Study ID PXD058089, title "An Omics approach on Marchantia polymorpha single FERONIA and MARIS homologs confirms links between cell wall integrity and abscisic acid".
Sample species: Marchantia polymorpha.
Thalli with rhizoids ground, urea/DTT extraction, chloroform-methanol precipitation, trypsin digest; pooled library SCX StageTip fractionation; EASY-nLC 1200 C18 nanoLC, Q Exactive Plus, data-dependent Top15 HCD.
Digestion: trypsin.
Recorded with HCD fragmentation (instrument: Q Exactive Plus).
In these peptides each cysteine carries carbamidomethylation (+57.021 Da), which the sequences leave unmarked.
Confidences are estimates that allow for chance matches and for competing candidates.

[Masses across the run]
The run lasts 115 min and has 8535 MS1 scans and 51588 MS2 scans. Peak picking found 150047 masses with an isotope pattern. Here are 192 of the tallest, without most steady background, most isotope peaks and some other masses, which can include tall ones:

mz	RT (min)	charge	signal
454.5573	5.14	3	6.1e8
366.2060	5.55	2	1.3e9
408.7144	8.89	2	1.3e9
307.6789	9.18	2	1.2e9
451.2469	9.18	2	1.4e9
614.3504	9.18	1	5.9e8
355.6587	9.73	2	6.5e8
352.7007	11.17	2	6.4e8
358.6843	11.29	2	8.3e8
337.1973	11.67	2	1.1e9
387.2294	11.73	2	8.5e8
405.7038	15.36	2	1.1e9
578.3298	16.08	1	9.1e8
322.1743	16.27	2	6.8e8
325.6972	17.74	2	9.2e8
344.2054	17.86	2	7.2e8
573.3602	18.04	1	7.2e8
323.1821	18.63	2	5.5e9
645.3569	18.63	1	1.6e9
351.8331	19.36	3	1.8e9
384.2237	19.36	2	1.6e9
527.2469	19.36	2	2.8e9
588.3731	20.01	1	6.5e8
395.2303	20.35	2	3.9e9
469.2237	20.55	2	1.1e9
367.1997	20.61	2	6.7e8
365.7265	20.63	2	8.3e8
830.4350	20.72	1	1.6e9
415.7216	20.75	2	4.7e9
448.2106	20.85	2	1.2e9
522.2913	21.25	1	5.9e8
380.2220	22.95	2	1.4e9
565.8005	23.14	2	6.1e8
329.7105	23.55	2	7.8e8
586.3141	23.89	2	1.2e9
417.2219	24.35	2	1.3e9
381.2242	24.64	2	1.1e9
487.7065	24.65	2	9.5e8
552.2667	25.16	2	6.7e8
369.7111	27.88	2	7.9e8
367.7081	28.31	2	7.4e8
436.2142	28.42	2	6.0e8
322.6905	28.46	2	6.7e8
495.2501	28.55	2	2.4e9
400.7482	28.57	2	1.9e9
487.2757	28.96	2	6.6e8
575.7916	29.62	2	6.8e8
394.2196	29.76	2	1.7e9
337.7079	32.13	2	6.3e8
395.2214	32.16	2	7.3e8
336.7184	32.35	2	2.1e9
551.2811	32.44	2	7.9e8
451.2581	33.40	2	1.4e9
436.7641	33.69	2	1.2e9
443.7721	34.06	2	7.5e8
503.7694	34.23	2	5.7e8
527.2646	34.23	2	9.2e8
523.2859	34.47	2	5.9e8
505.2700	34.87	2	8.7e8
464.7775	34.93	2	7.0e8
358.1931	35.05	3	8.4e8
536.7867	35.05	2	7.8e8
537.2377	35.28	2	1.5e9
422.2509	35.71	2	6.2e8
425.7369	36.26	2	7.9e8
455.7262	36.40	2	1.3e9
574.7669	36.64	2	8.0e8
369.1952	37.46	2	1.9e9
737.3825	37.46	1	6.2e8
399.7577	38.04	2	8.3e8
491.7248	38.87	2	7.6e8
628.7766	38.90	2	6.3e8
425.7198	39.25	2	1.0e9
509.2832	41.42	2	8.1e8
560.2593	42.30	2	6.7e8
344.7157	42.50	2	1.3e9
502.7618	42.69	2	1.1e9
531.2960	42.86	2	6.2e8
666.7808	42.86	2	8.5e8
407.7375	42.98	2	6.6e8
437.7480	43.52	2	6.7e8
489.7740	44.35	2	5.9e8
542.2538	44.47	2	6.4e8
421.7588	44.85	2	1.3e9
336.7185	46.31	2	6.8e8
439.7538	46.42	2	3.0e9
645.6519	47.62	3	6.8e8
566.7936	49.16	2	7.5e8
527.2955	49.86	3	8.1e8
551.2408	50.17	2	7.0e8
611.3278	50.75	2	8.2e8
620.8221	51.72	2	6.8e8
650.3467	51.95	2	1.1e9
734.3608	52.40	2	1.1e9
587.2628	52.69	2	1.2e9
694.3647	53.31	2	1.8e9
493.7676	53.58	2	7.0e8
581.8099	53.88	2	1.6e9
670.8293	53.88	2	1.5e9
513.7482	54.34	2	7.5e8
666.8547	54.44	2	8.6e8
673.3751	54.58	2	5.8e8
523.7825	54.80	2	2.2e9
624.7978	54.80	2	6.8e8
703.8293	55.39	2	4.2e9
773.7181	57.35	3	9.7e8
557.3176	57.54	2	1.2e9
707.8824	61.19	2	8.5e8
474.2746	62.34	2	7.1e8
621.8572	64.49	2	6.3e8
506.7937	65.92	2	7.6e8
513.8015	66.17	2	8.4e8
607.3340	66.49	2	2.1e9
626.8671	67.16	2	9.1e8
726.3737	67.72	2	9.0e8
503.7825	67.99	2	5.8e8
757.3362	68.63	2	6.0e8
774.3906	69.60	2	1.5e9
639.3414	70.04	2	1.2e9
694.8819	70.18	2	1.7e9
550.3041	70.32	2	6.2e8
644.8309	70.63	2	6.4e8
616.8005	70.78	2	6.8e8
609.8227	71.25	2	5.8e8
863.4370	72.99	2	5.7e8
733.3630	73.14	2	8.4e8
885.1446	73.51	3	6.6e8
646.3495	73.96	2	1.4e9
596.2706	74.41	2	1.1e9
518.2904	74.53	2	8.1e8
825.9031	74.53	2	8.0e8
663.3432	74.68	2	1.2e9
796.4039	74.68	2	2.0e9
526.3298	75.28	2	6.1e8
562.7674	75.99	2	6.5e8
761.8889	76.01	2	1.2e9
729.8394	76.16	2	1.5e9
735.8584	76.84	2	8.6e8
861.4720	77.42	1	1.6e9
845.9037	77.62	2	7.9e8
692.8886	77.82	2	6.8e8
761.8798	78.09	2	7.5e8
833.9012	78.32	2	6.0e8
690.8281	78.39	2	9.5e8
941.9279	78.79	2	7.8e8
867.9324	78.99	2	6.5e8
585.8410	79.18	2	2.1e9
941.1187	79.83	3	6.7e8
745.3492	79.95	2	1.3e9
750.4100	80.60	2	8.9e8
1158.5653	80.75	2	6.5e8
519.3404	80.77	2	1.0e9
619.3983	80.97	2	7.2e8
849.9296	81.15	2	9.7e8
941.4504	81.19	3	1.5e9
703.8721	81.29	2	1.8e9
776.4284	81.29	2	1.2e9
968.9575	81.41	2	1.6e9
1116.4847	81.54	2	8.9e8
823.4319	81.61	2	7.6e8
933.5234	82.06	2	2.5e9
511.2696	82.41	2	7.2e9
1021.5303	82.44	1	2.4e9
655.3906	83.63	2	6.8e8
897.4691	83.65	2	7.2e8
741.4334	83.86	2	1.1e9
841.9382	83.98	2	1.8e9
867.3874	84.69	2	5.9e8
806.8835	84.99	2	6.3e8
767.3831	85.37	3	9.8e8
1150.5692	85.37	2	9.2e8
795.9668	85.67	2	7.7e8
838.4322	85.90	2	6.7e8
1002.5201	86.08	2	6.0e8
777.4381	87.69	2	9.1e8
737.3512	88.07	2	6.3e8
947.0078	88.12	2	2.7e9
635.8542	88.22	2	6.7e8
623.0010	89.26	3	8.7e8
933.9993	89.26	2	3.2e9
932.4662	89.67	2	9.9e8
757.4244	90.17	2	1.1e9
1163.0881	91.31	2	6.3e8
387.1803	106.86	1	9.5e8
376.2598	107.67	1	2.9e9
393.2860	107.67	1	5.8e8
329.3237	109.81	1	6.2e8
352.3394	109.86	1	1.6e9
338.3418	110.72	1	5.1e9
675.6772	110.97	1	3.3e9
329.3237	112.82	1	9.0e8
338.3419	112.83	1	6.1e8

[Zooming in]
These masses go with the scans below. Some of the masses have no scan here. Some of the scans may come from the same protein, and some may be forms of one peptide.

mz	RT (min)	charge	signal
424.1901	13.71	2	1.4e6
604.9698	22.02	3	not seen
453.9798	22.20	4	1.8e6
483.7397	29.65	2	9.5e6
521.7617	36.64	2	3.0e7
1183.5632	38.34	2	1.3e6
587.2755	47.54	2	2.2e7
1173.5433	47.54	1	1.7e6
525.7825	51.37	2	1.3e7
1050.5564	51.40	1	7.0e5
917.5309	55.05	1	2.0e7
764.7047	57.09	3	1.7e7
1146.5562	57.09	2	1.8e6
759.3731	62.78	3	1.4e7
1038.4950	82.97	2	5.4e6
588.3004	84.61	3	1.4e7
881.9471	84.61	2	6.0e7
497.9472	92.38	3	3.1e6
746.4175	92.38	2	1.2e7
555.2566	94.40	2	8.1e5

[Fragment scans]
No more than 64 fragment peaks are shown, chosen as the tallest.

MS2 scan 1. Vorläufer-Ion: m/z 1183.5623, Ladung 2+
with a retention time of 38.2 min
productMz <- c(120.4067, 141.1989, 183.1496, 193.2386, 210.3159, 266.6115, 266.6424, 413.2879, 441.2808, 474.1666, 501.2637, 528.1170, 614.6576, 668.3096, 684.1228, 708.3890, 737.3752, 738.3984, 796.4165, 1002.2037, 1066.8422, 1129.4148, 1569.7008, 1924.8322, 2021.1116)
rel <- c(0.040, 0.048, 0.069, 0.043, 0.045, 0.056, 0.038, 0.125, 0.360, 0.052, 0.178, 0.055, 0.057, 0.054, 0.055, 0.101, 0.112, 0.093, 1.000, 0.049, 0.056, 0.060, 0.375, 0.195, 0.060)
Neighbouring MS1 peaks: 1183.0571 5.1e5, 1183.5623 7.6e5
Assignments:
ion	m/z
y5	501.2637
y8	796.4165
y18	1924.8322
b5	441.2808
b15	1569.7008
b13-H2O²⁺	668.3096
a5	413.2879
Peptide call: KAAAVPAENDEEQTDPPTPAGEK with an M+1 precursor
Posterior probability: 0.60
From: valine--tRNA ligase (AXG93_1390s1080, A0A176W9S8), if the peptide is right

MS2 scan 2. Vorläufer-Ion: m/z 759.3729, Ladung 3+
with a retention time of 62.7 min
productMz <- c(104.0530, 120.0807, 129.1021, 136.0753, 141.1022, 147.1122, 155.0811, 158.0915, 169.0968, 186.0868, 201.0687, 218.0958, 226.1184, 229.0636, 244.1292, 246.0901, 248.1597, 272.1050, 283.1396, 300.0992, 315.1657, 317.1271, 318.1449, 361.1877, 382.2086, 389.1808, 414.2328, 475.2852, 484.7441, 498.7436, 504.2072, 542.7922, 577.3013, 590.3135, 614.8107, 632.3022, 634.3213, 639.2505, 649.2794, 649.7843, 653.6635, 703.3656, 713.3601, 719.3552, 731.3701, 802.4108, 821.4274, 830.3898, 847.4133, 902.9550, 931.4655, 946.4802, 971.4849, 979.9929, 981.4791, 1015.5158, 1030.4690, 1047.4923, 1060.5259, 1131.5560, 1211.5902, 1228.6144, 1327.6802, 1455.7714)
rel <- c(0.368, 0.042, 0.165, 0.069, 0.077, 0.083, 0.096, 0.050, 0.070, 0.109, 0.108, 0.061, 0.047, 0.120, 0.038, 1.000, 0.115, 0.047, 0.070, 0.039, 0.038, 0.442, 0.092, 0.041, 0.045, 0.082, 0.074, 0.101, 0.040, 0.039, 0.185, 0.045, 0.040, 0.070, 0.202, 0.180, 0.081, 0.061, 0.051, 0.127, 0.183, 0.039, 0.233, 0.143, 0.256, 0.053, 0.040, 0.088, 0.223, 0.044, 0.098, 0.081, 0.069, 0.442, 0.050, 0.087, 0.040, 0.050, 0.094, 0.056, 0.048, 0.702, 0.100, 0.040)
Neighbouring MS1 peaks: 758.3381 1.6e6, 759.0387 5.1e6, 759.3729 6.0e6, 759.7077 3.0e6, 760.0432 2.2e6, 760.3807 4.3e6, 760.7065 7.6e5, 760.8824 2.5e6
Assignments:
ion	m/z
y1	147.1122
y2	248.1597
y4	475.2852
y5	590.3135
y6	719.3552
y7	847.4133
y8	946.4802
y9	1060.5259
y10	1131.5560
y11	1228.6144
y11²⁺	614.8107
y12	1327.6802
y13	1455.7714
y15²⁺	821.4274
y16²⁺	902.9550
y17²⁺	931.4655
y18²⁺	979.9929
y18³⁺	653.6635
y19²⁺	1015.5158
b2	246.0901
b3	317.1271
b10	1047.4923
y1-H2O	129.1021
y7-NH3	830.3898
y11-NH3	1211.5902
y18-NH3²⁺	971.4849
b2-NH3	229.0636
b3-NH3	300.0992
b10-NH3	1030.4690
a2	218.0958
int(AP-CO)	141.1022
int(PG)	155.0811
int(NA-CO)	158.0915
int(AP)	169.0968
int(NA)	186.0868
int(APG)	226.1184
int(DK)	244.1292
int(NAP)	283.1396
int(ADK)	315.1657
int(PGY)	318.1449
int(VPAN)	382.2086
int(APGY)	389.1808
int(ADKV)	414.2328
int(PGYAD)	504.2072
int(PGYADK)	632.3022
immonium M	104.0530
immonium Y	136.0753
Peptide call: MNAPGYADKVPANVQEDNLTK with an M+1 precursor
Posterior probability: 0.99
From: valine--tRNA ligase (AXG93_1390s1080, A0A176W9S8)

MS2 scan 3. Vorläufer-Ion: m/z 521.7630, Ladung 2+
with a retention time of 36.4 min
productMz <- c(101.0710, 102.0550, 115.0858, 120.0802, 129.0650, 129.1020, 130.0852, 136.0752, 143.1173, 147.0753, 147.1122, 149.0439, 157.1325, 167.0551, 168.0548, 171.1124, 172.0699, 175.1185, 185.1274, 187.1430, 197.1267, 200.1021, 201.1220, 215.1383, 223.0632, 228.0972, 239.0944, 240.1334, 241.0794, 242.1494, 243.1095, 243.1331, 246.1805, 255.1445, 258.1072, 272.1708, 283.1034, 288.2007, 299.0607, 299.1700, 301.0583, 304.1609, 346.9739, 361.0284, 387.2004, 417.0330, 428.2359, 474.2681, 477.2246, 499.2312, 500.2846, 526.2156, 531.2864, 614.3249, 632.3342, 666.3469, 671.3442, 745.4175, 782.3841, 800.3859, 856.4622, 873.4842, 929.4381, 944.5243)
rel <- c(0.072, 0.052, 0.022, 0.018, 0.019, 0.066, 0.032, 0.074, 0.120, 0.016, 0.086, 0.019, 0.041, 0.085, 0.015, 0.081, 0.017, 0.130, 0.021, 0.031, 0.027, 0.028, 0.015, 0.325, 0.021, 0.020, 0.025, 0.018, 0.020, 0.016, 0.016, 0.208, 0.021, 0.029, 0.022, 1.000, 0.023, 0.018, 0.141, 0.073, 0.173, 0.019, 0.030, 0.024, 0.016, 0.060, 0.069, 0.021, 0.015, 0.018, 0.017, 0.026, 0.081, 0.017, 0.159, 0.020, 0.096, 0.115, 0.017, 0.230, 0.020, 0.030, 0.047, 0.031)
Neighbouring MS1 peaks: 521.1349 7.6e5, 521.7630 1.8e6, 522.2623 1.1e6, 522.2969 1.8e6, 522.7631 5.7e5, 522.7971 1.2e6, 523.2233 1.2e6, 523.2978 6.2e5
Assignments:
ion	m/z
y1	175.1185
y2	272.1708
y3	387.2004
y4	500.2846
y5	614.3249
y6	671.3442
y7	800.3859
y8	929.4381
b2	243.1331
y2-NH3	255.1445
y7-H2O	782.3841
b5-NH3	526.2156
a2	215.1383
int(GN)	172.0699
immonium E	102.0550
Peptide call: LEEGNLDPR
Posterior probability: 0.99
From: valine--tRNA ligase (AXG93_1390s1080, A0A176W9S8)

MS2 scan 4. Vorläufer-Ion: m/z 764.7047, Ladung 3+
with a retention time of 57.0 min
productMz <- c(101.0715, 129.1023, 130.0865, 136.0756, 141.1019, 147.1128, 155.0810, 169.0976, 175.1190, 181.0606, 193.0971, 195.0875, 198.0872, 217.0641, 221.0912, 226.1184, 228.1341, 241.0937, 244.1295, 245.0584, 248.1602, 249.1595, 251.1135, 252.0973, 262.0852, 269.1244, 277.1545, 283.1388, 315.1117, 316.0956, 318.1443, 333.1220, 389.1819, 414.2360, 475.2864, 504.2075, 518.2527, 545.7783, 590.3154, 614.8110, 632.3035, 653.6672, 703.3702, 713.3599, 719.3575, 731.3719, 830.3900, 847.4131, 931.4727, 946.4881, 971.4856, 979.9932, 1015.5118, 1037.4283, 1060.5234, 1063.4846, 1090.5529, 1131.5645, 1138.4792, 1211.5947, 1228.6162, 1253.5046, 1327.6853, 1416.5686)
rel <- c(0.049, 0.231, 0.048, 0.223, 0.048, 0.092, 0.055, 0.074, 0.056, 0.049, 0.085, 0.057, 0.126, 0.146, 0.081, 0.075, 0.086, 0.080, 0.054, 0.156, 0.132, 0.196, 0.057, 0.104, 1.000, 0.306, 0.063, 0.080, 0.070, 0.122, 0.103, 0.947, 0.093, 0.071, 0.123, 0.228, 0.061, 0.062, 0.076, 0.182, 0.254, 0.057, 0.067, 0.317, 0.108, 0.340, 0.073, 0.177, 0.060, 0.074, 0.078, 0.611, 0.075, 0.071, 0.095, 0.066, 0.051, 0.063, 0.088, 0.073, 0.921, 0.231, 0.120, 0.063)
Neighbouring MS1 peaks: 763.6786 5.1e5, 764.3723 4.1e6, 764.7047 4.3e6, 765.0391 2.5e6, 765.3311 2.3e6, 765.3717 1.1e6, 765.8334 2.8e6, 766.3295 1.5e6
Assignments:
ion	m/z
y1	147.1128
y2	248.1602
y4	475.2864
y5	590.3154
y6	719.3575
y7	847.4131
y8	946.4881
y9	1060.5234
y10	1131.5645
y11	1228.6162
y11²⁺	614.8110
y12	1327.6853
y17²⁺	931.4727
y18²⁺	979.9932
y18³⁺	653.6672
y19²⁺	1015.5118
b2	262.0852
b3	333.1220
b10	1063.4846
y1-H2O	129.1023
y1-NH3	130.0865
y7-NH3	830.3900
y11-NH3	1211.5947
y18-NH3²⁺	971.4856
b2-CH4SO	198.0872
b2-NH3	245.0584
b3-CH4SO	269.1244
b3-H2O	315.1117
b3-NH3	316.0956
int(AP-CO)	141.1019
int(PG)	155.0810
int(AP)	169.0976
int(GY-CO)	193.0971
int(GY)	221.0912
int(APG)	226.1184
int(VQ)	228.1341
int(DK)	244.1295
int(NAP)	283.1388
int(PGY)	318.1443
int(APGY)	389.1819
int(ADKV)	414.2360
int(PGYAD)	504.2075
int(PGYADK)	632.3035
immonium Q	101.0715
immonium Y	136.0756
Peptide call: M(+15.99)NAPGYADKVPANVQEDNLTK with an M+1 precursor
Posterior probability: 0.99
From: valine--tRNA ligase (AXG93_1390s1080, A0A176W9S8)

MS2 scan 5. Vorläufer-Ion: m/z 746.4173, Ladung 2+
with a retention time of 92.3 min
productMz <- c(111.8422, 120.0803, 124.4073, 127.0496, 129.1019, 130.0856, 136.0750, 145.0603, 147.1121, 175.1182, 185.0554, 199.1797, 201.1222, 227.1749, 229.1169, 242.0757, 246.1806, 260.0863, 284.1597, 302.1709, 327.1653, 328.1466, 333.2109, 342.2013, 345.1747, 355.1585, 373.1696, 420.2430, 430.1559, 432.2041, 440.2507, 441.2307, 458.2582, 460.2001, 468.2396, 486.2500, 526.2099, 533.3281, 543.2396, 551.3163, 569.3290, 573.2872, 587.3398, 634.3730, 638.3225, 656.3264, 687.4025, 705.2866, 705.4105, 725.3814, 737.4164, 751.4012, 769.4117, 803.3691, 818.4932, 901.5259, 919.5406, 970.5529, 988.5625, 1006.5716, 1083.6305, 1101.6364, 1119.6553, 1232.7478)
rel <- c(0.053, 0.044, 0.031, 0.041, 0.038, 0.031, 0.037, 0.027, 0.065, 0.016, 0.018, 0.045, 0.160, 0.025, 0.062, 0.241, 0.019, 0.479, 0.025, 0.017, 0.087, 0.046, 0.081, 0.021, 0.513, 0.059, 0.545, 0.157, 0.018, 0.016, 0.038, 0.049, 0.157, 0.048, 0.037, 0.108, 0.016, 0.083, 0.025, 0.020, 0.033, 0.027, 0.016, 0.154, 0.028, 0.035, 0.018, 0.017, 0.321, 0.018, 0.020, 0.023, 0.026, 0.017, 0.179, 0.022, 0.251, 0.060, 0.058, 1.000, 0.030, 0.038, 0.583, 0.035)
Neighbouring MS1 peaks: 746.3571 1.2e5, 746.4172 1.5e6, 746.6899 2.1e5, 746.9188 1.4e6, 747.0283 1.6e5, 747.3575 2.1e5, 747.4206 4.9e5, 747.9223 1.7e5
Assignments:
ion	m/z
y1	147.1121
y2	246.1806
y3	333.2109
y4	420.2430
y5	533.3281
y6	634.3730
y7	705.4105
y8	818.4932
y9	919.5406
y10	1006.5716
y11	1119.6553
y12	1232.7478
b2	145.0603
b3	260.0863
b4	373.1696
b5	486.2500
b6	573.2872
y1-H2O	129.1019
y1-NH3	130.0856
y7-H2O	687.4025
y9-H2O	901.5259
y10-H2O	988.5625
y11-H2O	1101.6364
b2-H2O	127.0496
b3-H2O	242.0757
b4-H2O	355.1585
b5-H2O	468.2396
b7-H2O	656.3264
b8-H2O	769.4117
a4	345.1747
a5	458.2582
int(II-CO)	199.1797
int(IS)	201.1222
int(II)	227.1749
int(DI)	229.1169
int(IST-H2O)	284.1597
int(IST)	302.1709
int(DII)	342.2013
Peptide call: GSDIISTLATLSSVK
Posterior probability: 0.99
From: valine--tRNA ligase (AXG93_1390s1080, A0A176W9S8)

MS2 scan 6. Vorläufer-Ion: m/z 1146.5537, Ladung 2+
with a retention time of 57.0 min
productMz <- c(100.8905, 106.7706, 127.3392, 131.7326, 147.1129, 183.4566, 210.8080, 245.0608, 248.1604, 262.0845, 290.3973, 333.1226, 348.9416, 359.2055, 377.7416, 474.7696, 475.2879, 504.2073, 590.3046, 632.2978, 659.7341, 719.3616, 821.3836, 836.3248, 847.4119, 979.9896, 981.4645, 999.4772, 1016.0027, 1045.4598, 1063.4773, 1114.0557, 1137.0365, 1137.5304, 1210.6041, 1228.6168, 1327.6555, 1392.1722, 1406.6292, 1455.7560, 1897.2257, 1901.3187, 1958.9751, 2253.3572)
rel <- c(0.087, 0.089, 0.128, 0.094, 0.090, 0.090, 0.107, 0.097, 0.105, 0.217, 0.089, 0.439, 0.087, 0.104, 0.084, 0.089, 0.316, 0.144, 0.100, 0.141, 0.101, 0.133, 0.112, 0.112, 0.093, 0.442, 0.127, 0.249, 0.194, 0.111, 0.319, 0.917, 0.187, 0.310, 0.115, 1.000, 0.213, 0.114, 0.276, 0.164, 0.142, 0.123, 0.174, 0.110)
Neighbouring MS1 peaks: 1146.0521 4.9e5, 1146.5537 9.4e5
Assignments:
ion	m/z
y1	147.1129
y2	248.1604
y4	475.2879
y5	590.3046
y6	719.3616
y7	847.4119
y11	1228.6168
y13	1455.7560
y18	1958.9751
y18²⁺	979.9896
b2	262.0845
b3	333.1226
b8	836.3248
b10	1063.4773
y11-H2O	1210.6041
b2-NH3	245.0608
b10-H2O	1045.4598
precursor-CH4SO²⁺	1114.0557
precursor-H2O²⁺	1137.0365
precursor-NH3²⁺	1137.5304
int(PGYAD)	504.2073
Peptide call: M(+15.99)NAPGYADKVPANVQEDNLTK with an M+1 precursor
Posterior probability: 0.99
From: valine--tRNA ligase (AXG93_1390s1080, A0A176W9S8)

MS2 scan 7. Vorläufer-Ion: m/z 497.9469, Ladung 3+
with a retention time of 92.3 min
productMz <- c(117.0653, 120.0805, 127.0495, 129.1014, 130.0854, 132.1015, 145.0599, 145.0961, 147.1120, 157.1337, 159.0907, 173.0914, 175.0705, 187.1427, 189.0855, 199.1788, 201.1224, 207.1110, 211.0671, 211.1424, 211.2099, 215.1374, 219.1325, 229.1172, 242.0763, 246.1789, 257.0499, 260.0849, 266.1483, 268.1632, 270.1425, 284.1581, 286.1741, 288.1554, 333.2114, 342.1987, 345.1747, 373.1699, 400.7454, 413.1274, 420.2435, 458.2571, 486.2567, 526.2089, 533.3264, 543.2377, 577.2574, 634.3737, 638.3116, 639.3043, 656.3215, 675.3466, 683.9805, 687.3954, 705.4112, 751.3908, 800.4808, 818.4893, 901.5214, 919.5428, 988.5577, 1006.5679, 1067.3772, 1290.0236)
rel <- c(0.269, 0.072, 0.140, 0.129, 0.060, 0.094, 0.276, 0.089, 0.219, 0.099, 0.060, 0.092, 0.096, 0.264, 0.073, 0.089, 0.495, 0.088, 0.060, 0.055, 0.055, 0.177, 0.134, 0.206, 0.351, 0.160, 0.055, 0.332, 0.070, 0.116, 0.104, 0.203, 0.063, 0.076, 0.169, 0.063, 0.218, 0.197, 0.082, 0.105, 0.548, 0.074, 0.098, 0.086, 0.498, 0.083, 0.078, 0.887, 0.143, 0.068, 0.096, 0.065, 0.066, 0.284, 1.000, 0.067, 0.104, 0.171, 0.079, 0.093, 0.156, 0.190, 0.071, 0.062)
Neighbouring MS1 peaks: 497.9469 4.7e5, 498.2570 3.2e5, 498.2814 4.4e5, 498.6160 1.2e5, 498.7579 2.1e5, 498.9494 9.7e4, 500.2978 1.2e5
The same neutral mass as scan 5, in a different charge state and at about the same time. Shared peaks include scan 5's y3, y4, y5, y6, y7, y8, y9 and y10.
Assignments:
ion	m/z
y1	147.1120
y2	246.1789
y3	333.2114
y4	420.2435
y5	533.3264
y6	634.3737
y7	705.4112
y8	818.4893
y9	919.5428
y10	1006.5679
b2	145.0599
b3	260.0849
b4	373.1699
b5	486.2567
y1-H2O	129.1014
y1-NH3	130.0854
y7-H2O	687.3954
y8-H2O	800.4808
y8-H2O²⁺	400.7454
y10-H2O	988.5577
b2-H2O	127.0495
b3-H2O	242.0763
b7-H2O	656.3215
a2	117.0653
a4	345.1747
a5	458.2571
int(AT-CO)	145.0961
int(AT)	173.0914
int(SS)	175.0705
int(TL-CO)	187.1427
int(ST)	189.0855
int(IS)	201.1224
int(TL)	215.1374
int(DI)	229.1172
int(TLA-H2O)	268.1632
int(LSS-H2O)	270.1425
int(TLA)	286.1741
int(LSS)	288.1554
int(DII)	342.1987
Peptide call: GSDIISTLATLSSVK
Posterior probability: 0.99
From: valine--tRNA ligase (AXG93_1390s1080, A0A176W9S8)

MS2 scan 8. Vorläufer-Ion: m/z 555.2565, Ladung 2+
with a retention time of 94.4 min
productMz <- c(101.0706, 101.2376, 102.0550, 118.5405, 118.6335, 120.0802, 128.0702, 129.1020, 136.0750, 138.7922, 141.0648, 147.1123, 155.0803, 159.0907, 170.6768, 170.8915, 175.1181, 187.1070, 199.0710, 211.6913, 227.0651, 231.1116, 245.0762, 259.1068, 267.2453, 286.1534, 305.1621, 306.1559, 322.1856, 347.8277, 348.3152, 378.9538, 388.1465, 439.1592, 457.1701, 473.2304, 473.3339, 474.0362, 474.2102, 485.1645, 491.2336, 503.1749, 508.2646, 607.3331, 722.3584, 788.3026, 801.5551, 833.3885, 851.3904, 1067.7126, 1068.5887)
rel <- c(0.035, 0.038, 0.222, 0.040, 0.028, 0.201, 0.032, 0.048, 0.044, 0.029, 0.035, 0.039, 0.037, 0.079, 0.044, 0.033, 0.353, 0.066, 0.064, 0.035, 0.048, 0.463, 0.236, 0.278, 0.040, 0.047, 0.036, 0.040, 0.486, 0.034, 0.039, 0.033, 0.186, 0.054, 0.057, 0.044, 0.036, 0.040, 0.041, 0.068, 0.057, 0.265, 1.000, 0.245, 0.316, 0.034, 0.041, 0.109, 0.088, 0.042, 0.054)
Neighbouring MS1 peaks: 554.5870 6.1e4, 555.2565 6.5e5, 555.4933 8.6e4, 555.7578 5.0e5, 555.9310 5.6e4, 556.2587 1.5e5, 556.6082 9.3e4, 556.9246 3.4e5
Assignments:
ion	m/z
y1	175.1181
y2	322.1856
y3	508.2646
y4	607.3331
y5	722.3584
b2	259.1068
b3	388.1465
b4	503.1749
y2-NH3	305.1621
y3-NH3	491.2336
y6-H2O	833.3885
b4-H2O	485.1645
a2	231.1116
int(ED-H2O)	227.0651
int(ED)	245.0762
int(VW)	286.1534
immonium Q	101.0706
immonium E	102.0550
immonium F	120.0802
immonium W	159.0907
Peptide call: (-17.03)-QFEDVWFR
Posterior probability: 0.99
From: valine--tRNA ligase (AXG93_1390s1080, A0A176W9S8)

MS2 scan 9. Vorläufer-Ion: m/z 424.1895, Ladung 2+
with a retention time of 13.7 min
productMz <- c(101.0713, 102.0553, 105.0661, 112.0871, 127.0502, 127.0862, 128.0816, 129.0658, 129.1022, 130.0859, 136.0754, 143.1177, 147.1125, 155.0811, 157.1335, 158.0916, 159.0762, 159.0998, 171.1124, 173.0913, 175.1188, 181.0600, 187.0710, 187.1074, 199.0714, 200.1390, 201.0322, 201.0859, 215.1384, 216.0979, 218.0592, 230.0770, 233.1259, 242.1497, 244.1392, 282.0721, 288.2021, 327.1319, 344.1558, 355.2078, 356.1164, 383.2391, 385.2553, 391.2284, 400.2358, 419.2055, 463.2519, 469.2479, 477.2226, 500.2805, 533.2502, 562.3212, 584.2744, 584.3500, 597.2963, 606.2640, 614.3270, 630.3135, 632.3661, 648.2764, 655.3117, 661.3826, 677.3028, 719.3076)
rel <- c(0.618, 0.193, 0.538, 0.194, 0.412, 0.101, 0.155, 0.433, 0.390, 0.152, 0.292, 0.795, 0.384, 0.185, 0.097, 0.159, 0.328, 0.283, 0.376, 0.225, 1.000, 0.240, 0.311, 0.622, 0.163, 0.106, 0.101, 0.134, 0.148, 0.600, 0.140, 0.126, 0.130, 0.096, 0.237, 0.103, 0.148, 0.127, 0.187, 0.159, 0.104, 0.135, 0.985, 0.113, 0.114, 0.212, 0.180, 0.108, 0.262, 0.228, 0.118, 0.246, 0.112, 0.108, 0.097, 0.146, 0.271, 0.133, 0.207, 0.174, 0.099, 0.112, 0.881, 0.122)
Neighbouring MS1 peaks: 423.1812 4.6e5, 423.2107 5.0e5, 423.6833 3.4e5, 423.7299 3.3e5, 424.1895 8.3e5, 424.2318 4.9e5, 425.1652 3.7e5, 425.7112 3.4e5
Assignments:
ion	m/z
y1	175.1188
y3	419.2055
y4	533.2502
y5	648.2764
y6	719.3076
b2	129.0658
y1-NH3	158.0916
y3-CH4SO	355.2078
y4-CH4SO	469.2479
y5-CH4SO	584.2744
y6-CH4SO	655.3117
a2	101.0713
immonium R-NH3	112.0871
Peptide call: GAADNPM(+15.99)R
Posterior probability: 0.85
From: valine--tRNA ligase (AXG93_1390s1080, A0A176W9S8)
Likely interfering peptide: AVAEMNGR (2+, m/z 424.21): b2 171.1124, b3 242.1497, y4 477.2226, y5 606.2640, y6 677.3028

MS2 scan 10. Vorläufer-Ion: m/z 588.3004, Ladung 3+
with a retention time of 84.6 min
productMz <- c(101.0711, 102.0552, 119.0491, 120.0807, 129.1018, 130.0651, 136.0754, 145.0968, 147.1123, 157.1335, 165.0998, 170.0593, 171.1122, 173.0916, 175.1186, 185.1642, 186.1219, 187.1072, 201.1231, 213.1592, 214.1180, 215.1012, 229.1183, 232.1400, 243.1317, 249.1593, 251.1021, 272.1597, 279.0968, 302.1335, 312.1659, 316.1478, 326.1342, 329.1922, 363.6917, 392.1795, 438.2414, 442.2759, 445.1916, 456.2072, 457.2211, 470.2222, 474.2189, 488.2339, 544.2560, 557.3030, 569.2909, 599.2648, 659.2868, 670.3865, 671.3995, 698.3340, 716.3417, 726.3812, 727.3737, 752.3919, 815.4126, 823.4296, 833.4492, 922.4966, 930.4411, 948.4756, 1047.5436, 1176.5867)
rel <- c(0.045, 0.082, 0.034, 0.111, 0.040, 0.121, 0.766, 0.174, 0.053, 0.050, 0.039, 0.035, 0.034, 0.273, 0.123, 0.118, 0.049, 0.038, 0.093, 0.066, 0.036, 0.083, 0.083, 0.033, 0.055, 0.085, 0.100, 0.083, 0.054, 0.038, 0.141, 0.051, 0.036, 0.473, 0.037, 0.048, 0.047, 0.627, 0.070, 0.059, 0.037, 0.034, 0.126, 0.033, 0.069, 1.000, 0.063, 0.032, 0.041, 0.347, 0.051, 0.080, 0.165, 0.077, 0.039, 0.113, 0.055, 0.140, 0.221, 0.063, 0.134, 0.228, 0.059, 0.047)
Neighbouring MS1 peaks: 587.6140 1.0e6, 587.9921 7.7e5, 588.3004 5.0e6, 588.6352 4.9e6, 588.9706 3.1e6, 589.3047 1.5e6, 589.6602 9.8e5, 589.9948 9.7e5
Assignments:
ion	m/z
y1	175.1186
y2	232.1400
y3	329.1922
y3²⁺	165.0998
y4	442.2759
y5	557.3030
y6	670.3865
y7	833.4492
y8	948.4756
y9	1047.5436
y10	1176.5867
b2	173.0916
b3	272.1597
b5	474.2189
b7	716.3417
b8	815.4126
b9	930.4411
y3-NH3	312.1659
b5-H2O	456.2072
b6-H2O	569.2909
b7-H2O	698.3340
a2	145.0968
int(AV)	171.1122
int(VS)	187.1072
int(DI-CO)	201.1231
int(VD)	215.1012
int(DI)	229.1183
int(IE)	243.1317
int(DY-CO)	251.1021
int(DY)	279.0968
int(VSD)	302.1335
int(SDI)	316.1478
int(DYI)	392.1795
int(SDIE)	445.1916
immonium E	102.0552
immonium Y	136.0754
Peptide call: TAVSDIEVDYIDLPGR
Posterior probability: 0.99
From: valine--tRNA ligase (AXG93_1390s1080, A0A176W9S8)
Likely interfering peptide: VIEAGANALVAGSAVYGAK (3+, m/z 587.66): y1 147.1123, b2 213.1592, b8 726.3812, y8 752.3919, y9 823.4296, y10 922.4966

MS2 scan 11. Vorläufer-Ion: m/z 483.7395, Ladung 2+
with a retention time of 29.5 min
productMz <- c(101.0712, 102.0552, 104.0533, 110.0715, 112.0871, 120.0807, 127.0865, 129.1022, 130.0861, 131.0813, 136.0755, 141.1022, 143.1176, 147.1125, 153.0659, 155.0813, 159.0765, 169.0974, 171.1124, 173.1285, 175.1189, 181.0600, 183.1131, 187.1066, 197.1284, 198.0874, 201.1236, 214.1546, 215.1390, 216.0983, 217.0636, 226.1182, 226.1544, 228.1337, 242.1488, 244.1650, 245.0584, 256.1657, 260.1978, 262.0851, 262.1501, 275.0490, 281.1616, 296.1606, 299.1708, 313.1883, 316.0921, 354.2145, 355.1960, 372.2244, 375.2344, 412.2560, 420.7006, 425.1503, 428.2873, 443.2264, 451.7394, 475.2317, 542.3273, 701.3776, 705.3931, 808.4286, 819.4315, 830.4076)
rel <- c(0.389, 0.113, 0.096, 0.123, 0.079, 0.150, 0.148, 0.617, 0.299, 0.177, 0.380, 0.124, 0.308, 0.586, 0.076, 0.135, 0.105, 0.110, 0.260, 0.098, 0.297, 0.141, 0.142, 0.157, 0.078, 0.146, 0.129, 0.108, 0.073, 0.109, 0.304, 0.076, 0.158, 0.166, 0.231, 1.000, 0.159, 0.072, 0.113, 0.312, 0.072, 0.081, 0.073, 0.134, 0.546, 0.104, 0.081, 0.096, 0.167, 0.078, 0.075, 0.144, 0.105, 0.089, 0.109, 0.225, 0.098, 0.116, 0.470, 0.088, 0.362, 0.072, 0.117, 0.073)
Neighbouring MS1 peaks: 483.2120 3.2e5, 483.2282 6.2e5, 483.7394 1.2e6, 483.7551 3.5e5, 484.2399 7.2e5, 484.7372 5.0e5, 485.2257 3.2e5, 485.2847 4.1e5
Assignments:
ion	m/z
y1	147.1125
y2	244.1650
y3	372.2244
y5	542.3273
y6	705.3931
y7	819.4315
b2	262.0851
b3	425.1503
y1-H2O	129.1022
y1-NH3	130.0861
y2-H2O	226.1544
y3-H2O	354.2145
y3-NH3	355.1960
b2-CH4SO	198.0874
b2-NH3	245.0584
precursor-CH4SO²⁺	451.7394
precursor-NH3²⁺	475.2317
int(GLQ)	299.1708
immonium Q	101.0712
immonium M	104.0533
immonium Y	136.0755
Peptide call: M(+15.99)NYGLQPK
Posterior probability: 0.99
From: valine--tRNA ligase (AXG93_1390s1080, A0A176W9S8)

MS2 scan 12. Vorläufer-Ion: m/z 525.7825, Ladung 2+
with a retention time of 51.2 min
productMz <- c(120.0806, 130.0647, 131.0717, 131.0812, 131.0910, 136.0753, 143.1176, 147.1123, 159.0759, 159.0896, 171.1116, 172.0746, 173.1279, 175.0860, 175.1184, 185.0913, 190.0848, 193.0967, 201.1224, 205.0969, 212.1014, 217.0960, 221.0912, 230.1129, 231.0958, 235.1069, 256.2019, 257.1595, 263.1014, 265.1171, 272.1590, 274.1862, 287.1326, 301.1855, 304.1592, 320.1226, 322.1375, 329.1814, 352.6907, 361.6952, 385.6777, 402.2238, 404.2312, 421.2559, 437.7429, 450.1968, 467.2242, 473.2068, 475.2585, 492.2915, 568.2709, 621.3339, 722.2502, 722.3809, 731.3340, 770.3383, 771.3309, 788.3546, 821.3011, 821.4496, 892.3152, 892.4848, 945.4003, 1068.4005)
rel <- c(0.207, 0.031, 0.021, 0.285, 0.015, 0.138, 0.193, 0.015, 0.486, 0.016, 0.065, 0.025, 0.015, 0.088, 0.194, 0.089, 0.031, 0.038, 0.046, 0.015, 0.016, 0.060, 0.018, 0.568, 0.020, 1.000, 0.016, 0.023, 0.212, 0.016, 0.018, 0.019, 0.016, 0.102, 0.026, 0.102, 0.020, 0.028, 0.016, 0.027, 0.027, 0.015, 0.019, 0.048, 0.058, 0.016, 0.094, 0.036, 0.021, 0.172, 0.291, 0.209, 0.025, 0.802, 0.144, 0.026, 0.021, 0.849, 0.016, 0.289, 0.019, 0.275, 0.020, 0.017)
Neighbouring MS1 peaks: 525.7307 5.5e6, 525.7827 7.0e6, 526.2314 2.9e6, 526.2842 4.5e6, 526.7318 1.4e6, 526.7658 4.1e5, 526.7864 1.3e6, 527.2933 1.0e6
Assignments:
ion	m/z
y1	175.1184
y2	274.1862
y3	421.2559
y4	492.2915
y5	621.3339
y6	722.3809
y6²⁺	361.6952
y7	821.4496
y8	892.4848
b2	159.0759
b3	230.1129
b4	329.1814
y2-NH3	257.1595
y3-NH3	404.2312
y6-H2O²⁺	352.6907
y7-H2O²⁺	402.2238
y8-H2O²⁺	437.7429
b3-H2O	212.1014
a2	131.0812
a4	301.1855
int(AV-CO)	143.1176
int(AV)	171.1116
int(VT-CO)	173.1279
int(VT)	201.1224
int(TE)	231.0958
int(AVT)	272.1590
immonium F	120.0806
Peptide call: SAAVTEAFVR
Posterior probability: 0.99
From: valine--tRNA ligase (AXG93_1390s1080, A0A176W9S8)
Likely interfering peptide: DFGYTYER (2+, m/z 525.73): b2 263.1014, y2 304.1592, b3 320.1226, y3 467.2242, y4 568.2709, y5 731.3340, y6 788.3546

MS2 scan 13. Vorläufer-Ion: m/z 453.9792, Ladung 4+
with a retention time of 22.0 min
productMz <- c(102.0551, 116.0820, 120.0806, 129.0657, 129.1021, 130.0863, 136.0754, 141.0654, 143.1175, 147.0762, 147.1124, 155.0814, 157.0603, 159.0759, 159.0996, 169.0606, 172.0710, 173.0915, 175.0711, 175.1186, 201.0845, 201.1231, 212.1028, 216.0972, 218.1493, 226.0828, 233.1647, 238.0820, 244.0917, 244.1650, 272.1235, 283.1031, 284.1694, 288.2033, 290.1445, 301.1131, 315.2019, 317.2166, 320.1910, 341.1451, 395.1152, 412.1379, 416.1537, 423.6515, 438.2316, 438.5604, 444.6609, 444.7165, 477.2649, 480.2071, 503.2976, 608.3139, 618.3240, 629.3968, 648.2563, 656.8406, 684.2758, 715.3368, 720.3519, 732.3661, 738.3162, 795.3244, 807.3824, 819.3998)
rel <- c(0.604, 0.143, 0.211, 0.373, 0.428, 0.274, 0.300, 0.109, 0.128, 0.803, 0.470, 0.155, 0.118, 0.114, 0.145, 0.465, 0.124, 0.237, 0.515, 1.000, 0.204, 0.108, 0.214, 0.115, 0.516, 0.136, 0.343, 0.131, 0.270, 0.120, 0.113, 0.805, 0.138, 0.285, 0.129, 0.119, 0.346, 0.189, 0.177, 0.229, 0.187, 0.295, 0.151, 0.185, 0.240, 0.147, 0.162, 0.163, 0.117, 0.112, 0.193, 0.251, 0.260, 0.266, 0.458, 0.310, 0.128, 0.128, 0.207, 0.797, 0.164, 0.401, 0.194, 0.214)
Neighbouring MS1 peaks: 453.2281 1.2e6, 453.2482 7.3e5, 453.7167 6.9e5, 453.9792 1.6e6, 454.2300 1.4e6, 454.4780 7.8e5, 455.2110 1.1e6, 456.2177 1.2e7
Assignments:
ion	m/z
y1	147.1124
y5	629.3968
y5²⁺	315.2019
y11²⁺	608.3139
y12²⁺	656.8406
y12³⁺	438.2316
b2	201.0845
b3	272.1235
y1-H2O	129.1021
y1-NH3	130.0863
a2	173.0915
immonium E	102.0551
Peptide call: AEAASAPGGVEEDPEKKK
Posterior probability: 0.90
From: valine--tRNA ligase (AXG93_1390s1080, A0A176W9S8)
Likely interfering peptide: SSNDWVAK (2+, m/z 453.72): b2 175.0711, y2 218.1493, y3 317.2166, y4 503.2976, y5 618.3240, y6 732.3661, y7 819.3998

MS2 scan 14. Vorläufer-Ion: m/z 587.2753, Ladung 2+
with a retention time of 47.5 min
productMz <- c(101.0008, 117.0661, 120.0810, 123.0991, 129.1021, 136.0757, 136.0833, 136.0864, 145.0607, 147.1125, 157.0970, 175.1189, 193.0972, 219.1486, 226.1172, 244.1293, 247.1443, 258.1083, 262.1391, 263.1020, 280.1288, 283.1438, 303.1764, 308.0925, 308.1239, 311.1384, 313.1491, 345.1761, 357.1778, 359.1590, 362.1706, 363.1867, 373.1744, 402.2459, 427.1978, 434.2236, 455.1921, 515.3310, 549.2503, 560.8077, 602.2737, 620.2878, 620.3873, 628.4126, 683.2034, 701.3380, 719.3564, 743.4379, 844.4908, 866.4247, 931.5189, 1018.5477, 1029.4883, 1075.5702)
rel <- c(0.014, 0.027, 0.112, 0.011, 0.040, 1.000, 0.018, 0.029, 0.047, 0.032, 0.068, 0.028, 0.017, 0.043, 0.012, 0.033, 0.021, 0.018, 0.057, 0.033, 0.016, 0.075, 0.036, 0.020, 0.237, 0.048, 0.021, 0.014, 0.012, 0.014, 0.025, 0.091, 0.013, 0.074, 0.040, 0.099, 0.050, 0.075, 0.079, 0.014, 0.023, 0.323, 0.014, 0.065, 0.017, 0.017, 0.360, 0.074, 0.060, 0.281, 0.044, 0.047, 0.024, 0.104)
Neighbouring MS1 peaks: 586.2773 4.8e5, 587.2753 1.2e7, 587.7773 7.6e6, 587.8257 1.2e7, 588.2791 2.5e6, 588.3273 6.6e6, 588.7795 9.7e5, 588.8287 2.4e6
Assignments:
ion	m/z
y1	147.1125
y2	262.1391
y3	363.1867
y4	434.2236
y5	549.2503
y6	620.2878
y7	719.3564
y8	866.4247
y9	1029.4883
b2	145.0607
b3	308.1239
b4	455.1921
y1-H2O	129.1021
y2-H2O	244.1293
y3-H2O	345.1761
y6-H2O	602.2737
a2	117.0661
a3	280.1288
a4	427.1978
int(FV-CO)	219.1486
int(FV)	247.1443
int(ADA)	258.1083
int(YF-CO)	283.1438
int(YF)	311.1384
int(VADA)	357.1778
immonium F	120.0810
immonium Y	136.0757
Peptide call: SGYFVADATDK
Posterior probability: 0.99
From: valine--tRNA ligase (AXG93_1390s1080, A0A176W9S8)
Likely interfering peptide: VGSSTDLIVQR (2+, m/z 587.83): b2 157.0970, y1 175.1189, y2 303.1764, y3 402.2459, y4 515.3310, y5 628.4126, y6 743.4379, y7 844.4908, y8 931.5189, y9 1018.5477, y10 1075.5702

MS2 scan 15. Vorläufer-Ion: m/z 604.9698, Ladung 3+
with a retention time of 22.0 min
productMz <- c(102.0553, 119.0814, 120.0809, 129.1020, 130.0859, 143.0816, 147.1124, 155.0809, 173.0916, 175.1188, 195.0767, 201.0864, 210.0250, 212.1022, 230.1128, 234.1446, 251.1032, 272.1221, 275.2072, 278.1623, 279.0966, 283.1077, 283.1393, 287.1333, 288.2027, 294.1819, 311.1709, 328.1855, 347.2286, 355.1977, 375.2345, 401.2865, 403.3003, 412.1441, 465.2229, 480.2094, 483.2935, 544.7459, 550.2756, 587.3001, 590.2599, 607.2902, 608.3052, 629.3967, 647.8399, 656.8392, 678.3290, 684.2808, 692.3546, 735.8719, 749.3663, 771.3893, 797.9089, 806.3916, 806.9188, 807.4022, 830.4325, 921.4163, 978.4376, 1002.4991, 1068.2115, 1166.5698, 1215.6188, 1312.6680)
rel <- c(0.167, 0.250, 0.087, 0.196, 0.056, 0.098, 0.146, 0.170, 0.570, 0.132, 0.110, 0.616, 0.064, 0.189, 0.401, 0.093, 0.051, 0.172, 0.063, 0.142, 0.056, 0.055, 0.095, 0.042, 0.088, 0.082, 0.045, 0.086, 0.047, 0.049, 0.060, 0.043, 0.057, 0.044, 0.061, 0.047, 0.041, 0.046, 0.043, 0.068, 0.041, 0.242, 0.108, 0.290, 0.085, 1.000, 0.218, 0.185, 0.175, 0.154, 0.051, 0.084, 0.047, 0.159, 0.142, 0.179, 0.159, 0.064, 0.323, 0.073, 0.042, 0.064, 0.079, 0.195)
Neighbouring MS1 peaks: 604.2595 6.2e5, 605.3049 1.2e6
Same neutral mass as scan 13, at another charge and at about the same time. Shared peaks include scan 13's b2, b3, y1, y5, y11²⁺ and y12²⁺.
Assignments:
ion	m/z
y1	147.1124
y2	275.2072
y3	403.3003
y5	629.3967
y8	1002.4991
y11	1215.6188
y11²⁺	608.3052
y12	1312.6680
y12²⁺	656.8392
y13²⁺	692.3546
y14²⁺	735.8719
y15²⁺	771.3893
y16²⁺	806.9188
b2	201.0864
b3	272.1221
y1-H2O	129.1020
y1-NH3	130.0859
y12-H2O²⁺	647.8399
y16-H2O²⁺	797.9089
a2	173.0916
int(AA)	143.0816
int(PG)	155.0809
int(PGG)	212.1022
int(AAS)	230.1128
int(APGG)	283.1393
int(PGGV)	311.1709
int(PEK)	355.1977
int(PEKK)	483.2935
immonium E	102.0553
Peptide call: AEAASAPGGVEEDPEKKK
Posterior probability: 0.99
From: valine--tRNA ligase (AXG93_1390s1080, A0A176W9S8)

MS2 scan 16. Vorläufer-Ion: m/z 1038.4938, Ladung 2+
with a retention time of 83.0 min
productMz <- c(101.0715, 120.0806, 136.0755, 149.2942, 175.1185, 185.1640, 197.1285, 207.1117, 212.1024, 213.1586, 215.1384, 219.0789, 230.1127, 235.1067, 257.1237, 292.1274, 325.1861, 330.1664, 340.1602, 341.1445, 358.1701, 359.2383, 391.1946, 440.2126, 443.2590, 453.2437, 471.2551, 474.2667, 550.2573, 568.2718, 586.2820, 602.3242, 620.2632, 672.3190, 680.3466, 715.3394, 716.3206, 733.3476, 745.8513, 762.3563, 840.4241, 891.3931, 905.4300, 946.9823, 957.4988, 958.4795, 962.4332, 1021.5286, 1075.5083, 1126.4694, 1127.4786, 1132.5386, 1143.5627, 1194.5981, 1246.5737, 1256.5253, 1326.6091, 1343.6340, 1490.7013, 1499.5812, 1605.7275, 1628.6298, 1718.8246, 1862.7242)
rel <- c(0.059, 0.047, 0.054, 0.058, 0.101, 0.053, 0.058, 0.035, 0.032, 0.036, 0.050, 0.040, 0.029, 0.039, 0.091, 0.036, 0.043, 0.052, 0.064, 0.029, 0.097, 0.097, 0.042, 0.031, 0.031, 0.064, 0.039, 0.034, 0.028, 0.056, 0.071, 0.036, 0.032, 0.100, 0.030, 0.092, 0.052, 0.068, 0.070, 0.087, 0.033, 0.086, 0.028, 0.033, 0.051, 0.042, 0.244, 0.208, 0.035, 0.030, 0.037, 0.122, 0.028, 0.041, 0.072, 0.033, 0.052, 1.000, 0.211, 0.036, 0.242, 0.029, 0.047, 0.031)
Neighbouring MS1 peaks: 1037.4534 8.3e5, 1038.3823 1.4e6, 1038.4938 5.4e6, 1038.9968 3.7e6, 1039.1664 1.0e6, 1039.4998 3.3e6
Assignments:
ion	m/z
y1	175.1185
y3	359.2383
y4	474.2667
y6	602.3242
y7	762.3563
y8	891.3931
y9	962.4332
y10	1075.5083
y11	1132.5386
y12	1246.5737
y13	1343.6340
y13²⁺	672.3190
y14	1490.7013
y14²⁺	745.8513
y15	1605.7275
y16	1718.8246
b3	257.1237
b4	358.1701
b5	471.2551
b6	586.2820
b7	733.3476
y13-NH3	1326.6091
b4-H2O	340.1602
b4-NH3	341.1445
b5-H2O	453.2437
b6-H2O	568.2718
b7-H2O	715.3394
b7-NH3	716.3206
a2	101.0715
a5	443.2590
int(TL-H2O)	197.1285
int(PN)	212.1024
int(TL)	215.1384
int(QT)	230.1127
int(TLD)	330.1664
immonium F	120.0806
Peptide call: AGQTLDFPNGIAECGADALR
Posterior probability: 0.99
From: valine--tRNA ligase (AXG93_1390s1080, A0A176W9S8)

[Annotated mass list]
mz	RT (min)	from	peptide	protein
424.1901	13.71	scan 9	GAADNPM(+15.99)R	valine--tRNA ligase (A0A176W9S8)
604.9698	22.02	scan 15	AEAASAPGGVEEDPEKKK	valine--tRNA ligase (A0A176W9S8)
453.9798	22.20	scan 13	AEAASAPGGVEEDPEKKK	valine--tRNA ligase (A0A176W9S8)
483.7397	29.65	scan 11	M(+15.99)NYGLQPK	valine--tRNA ligase (A0A176W9S8)
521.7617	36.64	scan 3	LEEGNLDPR	valine--tRNA ligase (A0A176W9S8)
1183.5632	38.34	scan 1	KAAAVPAENDEEQTDPPTPAGEK with an M+1 precursor (uncertain)	valine--tRNA ligase (A0A176W9S8), if the peptide is right
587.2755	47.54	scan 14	SGYFVADATDK	valine--tRNA ligase (A0A176W9S8)
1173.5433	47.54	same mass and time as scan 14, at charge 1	SGYFVADATDK	valine--tRNA ligase (A0A176W9S8)
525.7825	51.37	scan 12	SAAVTEAFVR	valine--tRNA ligase (A0A176W9S8)
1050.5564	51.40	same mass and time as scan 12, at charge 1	SAAVTEAFVR	valine--tRNA ligase (A0A176W9S8)
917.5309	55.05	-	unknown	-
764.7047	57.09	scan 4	M(+15.99)NAPGYADKVPANVQEDNLTK with an M+1 precursor	valine--tRNA ligase (A0A176W9S8)
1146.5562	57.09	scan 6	M(+15.99)NAPGYADKVPANVQEDNLTK with an M+1 precursor	valine--tRNA ligase (A0A176W9S8)
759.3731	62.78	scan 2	MNAPGYADKVPANVQEDNLTK with an M+1 precursor	valine--tRNA ligase (A0A176W9S8)
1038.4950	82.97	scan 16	AGQTLDFPNGIAECGADALR	valine--tRNA ligase (A0A176W9S8)
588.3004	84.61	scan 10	TAVSDIEVDYIDLPGR	valine--tRNA ligase (A0A176W9S8)
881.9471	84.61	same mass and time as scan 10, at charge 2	TAVSDIEVDYIDLPGR	valine--tRNA ligase (A0A176W9S8)
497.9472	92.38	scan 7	GSDIISTLATLSSVK	valine--tRNA ligase (A0A176W9S8)
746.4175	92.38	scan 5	GSDIISTLATLSSVK	valine--tRNA ligase (A0A176W9S8)
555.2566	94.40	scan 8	(-17.03)-QFEDVWFR	valine--tRNA ligase (A0A176W9S8)

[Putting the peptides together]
- Scans 2, 3, 4, 5, 6, 7, 8, 9, 10, 11, 12, 13, 14, 15 and 16: 11 peptides of valine--tRNA ligase (AXG93_1390s1080, A0A176W9S8). These scans cover residues 9-26, 119-129, 249-258, 280-295, 449-456, 501-508, 683-691, 698-717, 921-928, 949-963 and 1021-1041 of its 1065 residues. Scan 1 may belong here too.